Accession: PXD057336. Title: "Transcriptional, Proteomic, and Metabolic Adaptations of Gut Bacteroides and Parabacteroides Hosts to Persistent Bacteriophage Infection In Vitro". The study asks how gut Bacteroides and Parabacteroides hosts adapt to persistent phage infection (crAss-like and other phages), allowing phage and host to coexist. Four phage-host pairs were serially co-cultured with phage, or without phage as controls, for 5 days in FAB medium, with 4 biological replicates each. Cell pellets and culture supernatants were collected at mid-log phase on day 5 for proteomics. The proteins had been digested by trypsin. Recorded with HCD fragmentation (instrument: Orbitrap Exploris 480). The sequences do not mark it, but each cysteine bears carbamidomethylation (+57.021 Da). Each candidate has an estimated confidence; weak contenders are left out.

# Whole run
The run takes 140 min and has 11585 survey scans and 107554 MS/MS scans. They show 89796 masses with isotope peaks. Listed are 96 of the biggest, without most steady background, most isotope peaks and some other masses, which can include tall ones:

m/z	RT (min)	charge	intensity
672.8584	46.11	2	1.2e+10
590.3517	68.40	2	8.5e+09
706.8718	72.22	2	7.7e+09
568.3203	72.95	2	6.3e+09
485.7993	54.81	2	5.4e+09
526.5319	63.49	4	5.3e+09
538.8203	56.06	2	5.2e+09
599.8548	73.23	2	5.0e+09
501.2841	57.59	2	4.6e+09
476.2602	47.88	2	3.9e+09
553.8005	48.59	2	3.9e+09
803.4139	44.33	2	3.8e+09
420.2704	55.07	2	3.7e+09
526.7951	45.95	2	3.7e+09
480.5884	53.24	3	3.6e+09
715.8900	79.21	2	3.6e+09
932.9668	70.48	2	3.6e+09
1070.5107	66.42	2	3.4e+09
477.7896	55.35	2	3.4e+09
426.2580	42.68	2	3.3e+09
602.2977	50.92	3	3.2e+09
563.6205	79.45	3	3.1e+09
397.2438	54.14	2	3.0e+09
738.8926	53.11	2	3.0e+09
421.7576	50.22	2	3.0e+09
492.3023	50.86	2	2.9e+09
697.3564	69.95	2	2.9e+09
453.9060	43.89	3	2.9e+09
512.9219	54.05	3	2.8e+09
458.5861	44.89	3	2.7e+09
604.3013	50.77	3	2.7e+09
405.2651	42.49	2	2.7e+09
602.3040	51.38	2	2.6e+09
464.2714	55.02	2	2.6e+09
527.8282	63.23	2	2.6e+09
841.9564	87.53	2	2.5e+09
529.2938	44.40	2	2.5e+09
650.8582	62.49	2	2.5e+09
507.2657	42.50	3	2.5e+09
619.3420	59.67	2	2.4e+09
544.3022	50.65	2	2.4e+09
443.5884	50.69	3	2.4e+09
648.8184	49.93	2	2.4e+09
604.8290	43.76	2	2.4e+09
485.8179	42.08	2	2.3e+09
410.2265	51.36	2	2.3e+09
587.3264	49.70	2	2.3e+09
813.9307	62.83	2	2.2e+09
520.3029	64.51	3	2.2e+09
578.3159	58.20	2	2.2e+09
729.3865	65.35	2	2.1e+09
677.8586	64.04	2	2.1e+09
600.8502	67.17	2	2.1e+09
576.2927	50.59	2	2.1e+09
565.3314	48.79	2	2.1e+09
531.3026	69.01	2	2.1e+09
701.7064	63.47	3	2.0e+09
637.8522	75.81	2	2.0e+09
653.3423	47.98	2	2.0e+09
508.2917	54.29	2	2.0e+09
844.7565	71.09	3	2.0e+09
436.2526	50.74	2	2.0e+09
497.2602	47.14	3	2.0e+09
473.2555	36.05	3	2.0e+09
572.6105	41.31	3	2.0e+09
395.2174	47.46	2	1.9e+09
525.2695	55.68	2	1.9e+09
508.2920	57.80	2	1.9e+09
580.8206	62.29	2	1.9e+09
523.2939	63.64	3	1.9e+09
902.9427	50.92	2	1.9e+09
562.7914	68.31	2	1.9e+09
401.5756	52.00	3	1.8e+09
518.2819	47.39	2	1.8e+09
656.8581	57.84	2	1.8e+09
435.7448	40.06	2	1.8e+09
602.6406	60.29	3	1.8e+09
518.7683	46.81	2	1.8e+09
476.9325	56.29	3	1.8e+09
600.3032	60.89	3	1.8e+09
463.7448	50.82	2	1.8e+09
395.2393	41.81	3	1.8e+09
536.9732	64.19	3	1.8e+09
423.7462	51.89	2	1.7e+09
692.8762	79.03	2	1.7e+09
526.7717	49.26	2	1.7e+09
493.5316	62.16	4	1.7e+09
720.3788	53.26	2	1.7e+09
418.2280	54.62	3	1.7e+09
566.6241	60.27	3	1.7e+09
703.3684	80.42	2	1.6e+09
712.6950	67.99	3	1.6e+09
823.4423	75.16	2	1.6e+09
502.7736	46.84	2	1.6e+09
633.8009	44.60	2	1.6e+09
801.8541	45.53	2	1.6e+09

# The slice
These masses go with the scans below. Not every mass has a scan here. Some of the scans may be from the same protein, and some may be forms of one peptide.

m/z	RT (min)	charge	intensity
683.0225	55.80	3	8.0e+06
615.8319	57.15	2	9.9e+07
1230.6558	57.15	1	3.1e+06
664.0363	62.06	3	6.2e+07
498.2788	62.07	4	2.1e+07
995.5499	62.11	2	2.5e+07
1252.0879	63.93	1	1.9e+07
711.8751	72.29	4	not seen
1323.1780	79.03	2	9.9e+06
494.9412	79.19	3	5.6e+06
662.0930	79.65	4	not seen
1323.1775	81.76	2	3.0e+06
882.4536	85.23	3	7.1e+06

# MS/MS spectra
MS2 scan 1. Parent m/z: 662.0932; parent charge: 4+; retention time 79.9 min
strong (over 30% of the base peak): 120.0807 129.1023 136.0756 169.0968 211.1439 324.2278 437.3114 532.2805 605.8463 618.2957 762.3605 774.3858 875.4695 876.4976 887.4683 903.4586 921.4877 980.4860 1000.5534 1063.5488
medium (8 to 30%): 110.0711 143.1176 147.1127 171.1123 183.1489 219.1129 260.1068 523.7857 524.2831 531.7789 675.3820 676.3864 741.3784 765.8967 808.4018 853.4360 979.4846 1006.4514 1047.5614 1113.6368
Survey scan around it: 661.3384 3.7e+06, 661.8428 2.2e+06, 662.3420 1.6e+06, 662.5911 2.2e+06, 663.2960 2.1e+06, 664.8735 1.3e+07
Candidate sequences:
1. IQELDAAVTGLSTDKEVLTAENEAK (60%)
2. something else (40%)
Protein: Chromosome partition protein Smc (DWX27_11250, A0AAQ0LMA8, Bacteroides intestinalis), if the peptide is right
Annotated peaks:
129.1023	y1-H2O+
147.1127	y1+
741.3784	b7+
762.3605	y7+
903.4586	y17++
980.4860	b10-H2O+

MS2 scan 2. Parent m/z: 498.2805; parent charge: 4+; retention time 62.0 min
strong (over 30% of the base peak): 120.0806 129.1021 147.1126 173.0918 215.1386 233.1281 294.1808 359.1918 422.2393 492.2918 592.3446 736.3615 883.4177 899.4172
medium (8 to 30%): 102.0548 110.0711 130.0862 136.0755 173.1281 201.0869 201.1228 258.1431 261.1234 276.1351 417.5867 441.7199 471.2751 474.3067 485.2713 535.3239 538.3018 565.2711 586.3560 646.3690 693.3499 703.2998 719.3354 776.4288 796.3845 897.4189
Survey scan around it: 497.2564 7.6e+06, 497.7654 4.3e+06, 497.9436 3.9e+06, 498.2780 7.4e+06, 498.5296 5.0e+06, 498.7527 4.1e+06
Candidate sequences:
1. KELKDQNILTNTGLFQK (90%)
Protein: Chromosome partition protein Smc (DWX27_11250, A0AAQ0LMA8, Bacteroides intestinalis)
Annotated peaks:
102.0548	immonium E
120.0806	immonium F
129.1021	y1-H2O+
130.0862	y1-NH3+
147.1126	y1+
258.1431	b2+
422.2393	y3+
485.2713	b8++
535.3239	y4+
592.3446	y5+
776.4288	b14-NH3++

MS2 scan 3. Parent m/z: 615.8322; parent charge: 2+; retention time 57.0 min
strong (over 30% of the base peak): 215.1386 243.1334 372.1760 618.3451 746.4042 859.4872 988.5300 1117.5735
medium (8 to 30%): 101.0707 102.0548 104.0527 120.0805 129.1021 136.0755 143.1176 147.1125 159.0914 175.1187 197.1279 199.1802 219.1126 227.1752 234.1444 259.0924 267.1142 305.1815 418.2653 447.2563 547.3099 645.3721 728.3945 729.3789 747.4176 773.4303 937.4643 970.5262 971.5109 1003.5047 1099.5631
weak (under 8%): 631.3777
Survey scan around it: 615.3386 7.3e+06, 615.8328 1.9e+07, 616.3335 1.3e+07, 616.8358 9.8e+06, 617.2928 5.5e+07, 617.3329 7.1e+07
Candidate sequences:
1. IEELQAELASK (99%)
Protein: Chromosome partition protein Smc (DWX27_11250, A0AAQ0LMA8, Bacteroides intestinalis)
Annotated peaks:
101.0707	immonium Q
102.0548	immonium E
129.1021	y1-H2O+
147.1125	y1+
215.1386	a2+
234.1444	y2+
243.1334	b2+
259.0924	int EE
305.1815	y3+
372.1760	b3+
418.2653	y4+
547.3099	y5+
618.3451	y6+
728.3945	y7-H2O+
729.3789	y7-NH3+
746.4042	y7+
859.4872	y8+
970.5262	y9-H2O+
971.5109	y9-NH3+
988.5300	y9+
1099.5631	y10-H2O+
1117.5735	y10+

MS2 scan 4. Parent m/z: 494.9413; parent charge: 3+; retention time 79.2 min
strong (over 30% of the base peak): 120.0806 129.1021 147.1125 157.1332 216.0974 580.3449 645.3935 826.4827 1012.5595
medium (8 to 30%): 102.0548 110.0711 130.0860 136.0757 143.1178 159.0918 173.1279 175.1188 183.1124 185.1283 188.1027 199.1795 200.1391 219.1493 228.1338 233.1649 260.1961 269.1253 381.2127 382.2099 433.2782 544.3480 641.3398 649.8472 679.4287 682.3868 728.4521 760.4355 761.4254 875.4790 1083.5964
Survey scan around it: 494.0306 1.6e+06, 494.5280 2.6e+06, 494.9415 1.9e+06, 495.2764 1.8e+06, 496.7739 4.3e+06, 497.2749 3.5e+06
Candidate sequences:
1. ALNTAWFVFGTKK (99%)
Protein: Chromosome partition protein Smc (DWX27_11250, A0AAQ0LMA8, Bacteroides intestinalis)
Annotated peaks:
120.0806	immonium F
129.1021	y1-H2O+
130.0860	y1-NH3+
147.1125	y1+
157.1332	a2+
159.0918	immonium W
185.1283	b2+
188.1027	int NT-CO
200.1391	int LN-CO
216.0974	int NT
228.1338	int LN
382.2099	b4-H2O+
433.2782	y4+
580.3449	y5+
641.3398	y11-NH3++
649.8472	y11++
826.4827	y7+
1012.5595	y8+
1083.5964	y9+

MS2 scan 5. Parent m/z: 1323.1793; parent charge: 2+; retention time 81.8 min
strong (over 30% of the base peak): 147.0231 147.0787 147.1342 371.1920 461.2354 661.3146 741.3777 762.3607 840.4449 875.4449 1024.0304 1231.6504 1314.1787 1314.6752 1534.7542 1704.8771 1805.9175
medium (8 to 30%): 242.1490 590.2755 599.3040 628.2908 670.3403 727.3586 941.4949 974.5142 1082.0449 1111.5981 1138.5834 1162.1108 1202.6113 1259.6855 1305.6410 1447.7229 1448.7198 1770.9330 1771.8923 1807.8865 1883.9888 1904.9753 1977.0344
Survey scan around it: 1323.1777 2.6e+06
Candidate sequences:
1. IQELDAAVTGLSTDKEVLTAENEAK (99%)
Protein: Chromosome partition protein Smc (DWX27_11250, A0AAQ0LMA8, Bacteroides intestinalis)
Annotated peaks:
242.1490	b2+
371.1920	b3+
461.2354	y4+
590.2755	y5+
599.3040	b5+
661.3146	y6+
670.3403	b6+
741.3777	b7+
762.3607	y7+
840.4449	b8+
875.4449	y8+
941.4949	b9+
974.5142	y9+
1024.0304	y20++
1111.5981	b11+
1202.6113	y23++
1231.6504	y11+
1314.1787	parent-H2O++
1314.6752	parent-NH3++
1447.7229	y13+
1448.7198	y13+ isotope
1534.7542	y14+
1704.8771	y16+
1805.9175	y17+
1883.9888	b18+
1904.9753	y18+

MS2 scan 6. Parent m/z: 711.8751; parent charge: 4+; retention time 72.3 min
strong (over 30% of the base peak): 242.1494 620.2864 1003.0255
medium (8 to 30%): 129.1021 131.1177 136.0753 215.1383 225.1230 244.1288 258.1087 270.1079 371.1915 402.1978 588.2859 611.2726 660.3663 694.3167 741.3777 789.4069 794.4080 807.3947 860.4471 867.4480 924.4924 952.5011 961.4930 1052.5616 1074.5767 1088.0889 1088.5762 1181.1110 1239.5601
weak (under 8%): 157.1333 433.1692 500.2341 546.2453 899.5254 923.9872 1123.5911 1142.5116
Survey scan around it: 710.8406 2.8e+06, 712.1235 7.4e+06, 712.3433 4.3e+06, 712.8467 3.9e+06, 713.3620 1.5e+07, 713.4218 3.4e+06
Compared with scan 5, this peptide measures about 199.13 Da heavier. The peaks in common include scan 5's b2+, b3+ and b7+. Moved by the same mass: scan 5's y4+ to 660.3663 (y6+ here), y5+ to 789.4069 (y7+ here), y6+ to 860.4471 (y8+ here), y7+ to 961.4930 (y9+ here), y8+ to 1074.5767 (y10+ here).
Candidate sequences:
1. IQELDAAVTGLSTDKEVLTAENEAKAK (99%)
Protein: Chromosome partition protein Smc (DWX27_11250, A0AAQ0LMA8, Bacteroides intestinalis)
Annotated peaks:
129.1021	y1-H2O+
215.1383	int LT
225.1230	b2-NH3+
242.1494	b2+
244.1288	int DK
258.1087	int QE
371.1915	b3+
660.3663	y6+
741.3777	b7+
789.4069	y7+
860.4471	y8+
867.4480	y16++
923.9872	y17++
924.4924	y17++ isotope
952.5011	y18++
961.4930	y9+
1003.0255	y19++
1052.5616	y20++
1074.5767	y10+
1123.5911	y22++
1181.1110	y23++

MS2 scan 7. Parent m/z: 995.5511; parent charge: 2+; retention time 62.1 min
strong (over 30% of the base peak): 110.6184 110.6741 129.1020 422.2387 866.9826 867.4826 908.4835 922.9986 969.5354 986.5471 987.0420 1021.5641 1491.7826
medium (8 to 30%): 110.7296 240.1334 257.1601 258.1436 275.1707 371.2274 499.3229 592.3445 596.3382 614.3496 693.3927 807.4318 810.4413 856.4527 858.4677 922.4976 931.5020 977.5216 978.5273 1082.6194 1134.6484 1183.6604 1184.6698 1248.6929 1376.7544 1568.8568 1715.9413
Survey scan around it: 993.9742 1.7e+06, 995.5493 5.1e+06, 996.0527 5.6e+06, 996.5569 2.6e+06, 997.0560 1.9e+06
Same neutral mass as scan 2, at another charge and at about the same time. Recurring here: that scan's b2+, y3+ and y5+.
Candidate sequences:
1. KELKDQNILTNTGLFQK (99%)
Protein: Chromosome partition protein Smc (DWX27_11250, A0AAQ0LMA8, Bacteroides intestinalis)
Annotated peaks:
129.1020	y1-H2O+
240.1334	b2-H2O+
257.1601	y2-H2O+
258.1436	b2+
275.1707	y2+
371.2274	b3+
422.2387	y3+
499.3229	b4+
592.3445	y5+
596.3382	b5-H2O+
614.3496	b5+
693.3927	y6+
807.4318	y7+
810.4413	y14++
856.4527	b7+
858.4677	b15++
866.9826	y15++
867.4826	y15++ isotope
908.4835	y8+
922.4976	b16++
922.9986	b16++ isotope
931.5020	y16++
969.5354	b8+
986.5471	parent-H2O++
987.0420	parent-NH3++
1021.5641	y9+
1082.6194	b9+
1134.6484	y10+
1183.6604	b10+
1184.6698	b10+ isotope
1248.6929	y11+
1376.7544	y12+
1491.7826	y13+
1568.8568	b14+
1715.9413	b15+

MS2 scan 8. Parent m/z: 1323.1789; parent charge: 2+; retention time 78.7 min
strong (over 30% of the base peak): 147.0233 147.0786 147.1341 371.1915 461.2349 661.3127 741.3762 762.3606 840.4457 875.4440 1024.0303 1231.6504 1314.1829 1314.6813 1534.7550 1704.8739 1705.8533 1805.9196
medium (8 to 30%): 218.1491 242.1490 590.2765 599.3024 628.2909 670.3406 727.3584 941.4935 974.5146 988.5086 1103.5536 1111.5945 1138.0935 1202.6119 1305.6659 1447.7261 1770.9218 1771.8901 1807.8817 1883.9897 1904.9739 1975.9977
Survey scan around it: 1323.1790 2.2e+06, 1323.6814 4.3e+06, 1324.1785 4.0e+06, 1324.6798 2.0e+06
The same precursor as scan 5, but 3 min earlier. Shared peaks include scan 5's y11+, y13+, y14+, y16+, y17+, y18+, y20++ and y23++.
Candidate sequences:
1. IQELDAAVTGLSTDKEVLTAENEAK (99%)
Protein: Chromosome partition protein Smc (DWX27_11250, A0AAQ0LMA8, Bacteroides intestinalis)
Annotated peaks:
218.1491	y2+
242.1490	b2+
371.1915	b3+
461.2349	y4+
590.2765	y5+
599.3024	b5+
661.3127	y6+
670.3406	b6+
741.3762	b7+
762.3606	y7+
840.4457	b8+
875.4440	y8+
941.4935	b9+
974.5146	y9+
988.5086	y19++
1024.0303	y20++
1103.5536	y10+
1111.5945	b11+
1138.0935	y22++
1202.6119	y23++
1231.6504	y11+
1314.1829	parent-H2O++
1314.6813	parent-H2O++ isotope
1447.7261	y13+
1534.7550	y14+
1704.8739	y16+
1770.9218	b17+
1805.9196	y17+
1883.9897	b18+
1904.9739	y18+
1975.9977	y19+

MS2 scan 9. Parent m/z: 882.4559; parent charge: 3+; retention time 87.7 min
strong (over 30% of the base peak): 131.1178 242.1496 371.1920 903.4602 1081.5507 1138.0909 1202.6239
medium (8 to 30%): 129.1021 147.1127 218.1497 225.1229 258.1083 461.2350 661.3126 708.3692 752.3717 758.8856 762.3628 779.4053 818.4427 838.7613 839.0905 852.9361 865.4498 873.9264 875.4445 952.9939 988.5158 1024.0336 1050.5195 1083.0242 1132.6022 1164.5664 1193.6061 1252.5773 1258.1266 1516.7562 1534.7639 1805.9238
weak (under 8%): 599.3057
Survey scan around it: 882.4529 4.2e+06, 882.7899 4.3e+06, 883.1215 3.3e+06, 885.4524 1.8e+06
Same neutral mass as scan 5, at another charge, but 6 min later. The peaks in common include that scan's y4+, y6+, y7+, y8+, y14+, y17+, y20++ and y23++.
Candidate sequences:
1. IQELDAAVTGLSTDKEVLTAENEAK (99%)
Protein: Chromosome partition protein Smc (DWX27_11250, A0AAQ0LMA8, Bacteroides intestinalis)
Annotated peaks:
129.1021	y1-H2O+
147.1127	y1+
218.1497	y2+
225.1229	b2-NH3+
242.1496	b2+
258.1083	int QE
371.1920	b3+
461.2350	y4+
599.3057	b5+
661.3126	y6+
758.8856	y14-H2O++
762.3628	y7+
852.9361	y16++
875.4445	y8+
903.4602	y17++
952.9939	y18++
988.5158	y19++
1024.0336	y20++
1081.5507	y21++
1138.0909	y22++
1193.6061	y23-H2O++
1202.6239	y23++
1258.1266	y24-NH3++
1516.7562	y14-H2O+
1534.7639	y14+
1805.9238	y17+

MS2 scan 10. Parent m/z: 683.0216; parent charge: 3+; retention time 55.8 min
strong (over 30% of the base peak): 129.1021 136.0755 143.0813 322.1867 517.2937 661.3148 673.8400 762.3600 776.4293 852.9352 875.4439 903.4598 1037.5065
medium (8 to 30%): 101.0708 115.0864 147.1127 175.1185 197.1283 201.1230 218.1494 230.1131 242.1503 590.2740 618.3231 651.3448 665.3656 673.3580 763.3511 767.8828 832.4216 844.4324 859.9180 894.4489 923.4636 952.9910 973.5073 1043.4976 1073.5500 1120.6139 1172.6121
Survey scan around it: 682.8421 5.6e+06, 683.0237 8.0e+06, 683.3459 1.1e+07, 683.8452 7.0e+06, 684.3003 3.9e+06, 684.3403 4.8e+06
Relative to scan 8, this peptide measures about 598.30 Da lighter. Recurring here: scan 8's y2+, y5+, y6+, y7+ and y8+. Moved by the same mass, divided by the ion's charge: scan 8's b7+ to 143.0813 (b2+ here), b8+ to 242.1503 (b3+ here), b17+ to 1172.6121 (b12+ here), y23++ to 903.4598 (y17++ here).
Candidate sequences:
1. AAVTGLSTDKEVLTAENEAK (99%)
Protein: Chromosome partition protein Smc (DWX27_11250, A0AAQ0LMA8, Bacteroides intestinalis)
Annotated peaks:
115.0864	a2+
129.1021	y1-H2O+
143.0813	b2+
147.1127	y1+
201.1230	y2-NH3+
218.1494	y2+
242.1503	b3+
590.2740	y5+
661.3148	y6+
673.8400	y12++
762.3600	y7+
767.8828	y14++
852.9352	y16++
875.4439	y8+
894.4489	y17-H2O++
903.4598	y17++
952.9910	y18++
1073.5500	b11+
1172.6121	b12+

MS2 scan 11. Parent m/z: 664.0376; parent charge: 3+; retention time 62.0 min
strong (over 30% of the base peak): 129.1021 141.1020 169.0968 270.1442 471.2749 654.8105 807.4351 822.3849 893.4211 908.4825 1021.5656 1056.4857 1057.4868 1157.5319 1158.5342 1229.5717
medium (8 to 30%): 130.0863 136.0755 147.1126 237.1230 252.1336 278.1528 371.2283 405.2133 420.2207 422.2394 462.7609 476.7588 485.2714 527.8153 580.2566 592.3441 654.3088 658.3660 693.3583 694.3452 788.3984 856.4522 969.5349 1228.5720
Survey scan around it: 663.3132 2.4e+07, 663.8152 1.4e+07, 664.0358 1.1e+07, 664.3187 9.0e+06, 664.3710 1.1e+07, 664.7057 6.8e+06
Same neutral mass as scan 2, in a different charge state and at about the same time. Shared peaks include scan 2's b8++, y1+, y3+ and y5+.
Candidate sequences:
1. KELKDQNILTNTGLFQK (99%)
Protein: Chromosome partition protein Smc (DWX27_11250, A0AAQ0LMA8, Bacteroides intestinalis)
Annotated peaks:
129.1021	y1-H2O+
130.0863	y1-NH3+
147.1126	y1+
371.2283	b3+
405.2133	y3-NH3+
420.2207	b7-NH3++
422.2394	y3+
476.7588	b8-NH3++
485.2714	b8++
592.3441	y5+
658.3660	parent-NH3+++
807.4351	y7+
856.4522	b7+
908.4825	y8+
969.5349	b8+
1021.5656	y9+

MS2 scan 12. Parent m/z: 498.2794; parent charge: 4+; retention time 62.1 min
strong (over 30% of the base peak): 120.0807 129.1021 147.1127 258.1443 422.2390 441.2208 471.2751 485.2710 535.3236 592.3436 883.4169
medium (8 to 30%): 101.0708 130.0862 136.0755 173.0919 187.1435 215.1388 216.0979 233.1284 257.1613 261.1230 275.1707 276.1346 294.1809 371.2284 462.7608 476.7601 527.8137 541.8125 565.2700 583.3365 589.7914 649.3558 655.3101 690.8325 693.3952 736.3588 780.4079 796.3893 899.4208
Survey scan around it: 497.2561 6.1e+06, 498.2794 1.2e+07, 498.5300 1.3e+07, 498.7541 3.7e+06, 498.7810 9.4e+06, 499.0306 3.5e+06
Same neutral mass as scan 7, in a different charge state and at about the same time. The peaks in common include that scan's b2+, b3+, y2+, y3+, y5+ and y6+.
Candidate sequences:
1. KELKDQNILTNTGLFQK (99%)
Protein: Chromosome partition protein Smc (DWX27_11250, A0AAQ0LMA8, Bacteroides intestinalis)
Annotated peaks:
101.0708	immonium Q
120.0807	immonium F
129.1021	y1-H2O+
130.0862	y1-NH3+
147.1127	y1+
187.1435	int LT-CO
215.1388	int LT
216.0979	int TN
257.1613	y2-H2O+
258.1443	b2+
275.1707	y2+
276.1346	int FQ
371.2284	b3+
422.2390	y3+
476.7601	b8-NH3++
485.2710	b8++
535.3236	y4+
541.8125	b9++
583.3365	b10-H2O++
592.3436	y5+
649.3558	b11++
693.3952	y6+

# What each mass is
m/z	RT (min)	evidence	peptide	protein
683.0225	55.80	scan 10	AAVTGLSTDKEVLTAENEAK	Chromosome partition protein Smc (A0AAQ0LMA8)
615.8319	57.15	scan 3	IEELQAELASK	Chromosome partition protein Smc (A0AAQ0LMA8)
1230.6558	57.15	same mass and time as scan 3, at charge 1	IEELQAELASK	Chromosome partition protein Smc (A0AAQ0LMA8)
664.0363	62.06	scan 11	KELKDQNILTNTGLFQK	Chromosome partition protein Smc (A0AAQ0LMA8)
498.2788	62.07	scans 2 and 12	KELKDQNILTNTGLFQK	Chromosome partition protein Smc (A0AAQ0LMA8)
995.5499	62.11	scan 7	KELKDQNILTNTGLFQK	Chromosome partition protein Smc (A0AAQ0LMA8)
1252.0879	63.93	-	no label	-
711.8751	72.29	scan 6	IQELDAAVTGLSTDKEVLTAENEAKAK	Chromosome partition protein Smc (A0AAQ0LMA8)
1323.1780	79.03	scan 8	IQELDAAVTGLSTDKEVLTAENEAK	Chromosome partition protein Smc (A0AAQ0LMA8)
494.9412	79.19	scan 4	ALNTAWFVFGTKK	Chromosome partition protein Smc (A0AAQ0LMA8)
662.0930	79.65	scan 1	IQELDAAVTGLSTDKEVLTAENEAK (uncertain)	Chromosome partition protein Smc (A0AAQ0LMA8), if the peptide is right
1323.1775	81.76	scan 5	IQELDAAVTGLSTDKEVLTAENEAK	Chromosome partition protein Smc (A0AAQ0LMA8)
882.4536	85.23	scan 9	IQELDAAVTGLSTDKEVLTAENEAK	Chromosome partition protein Smc (A0AAQ0LMA8)

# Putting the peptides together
- Scans 2, 3, 4, 5, 6, 7, 8, 9, 10, 11 and 12: 6 peptides of Chromosome partition protein Smc (DWX27_11250, A0AAQ0LMA8, Bacteroides intestinalis). These scans cover residues 141-151, 155-181 and 189-217 of its 292 residues. Scan 1 may belong here too.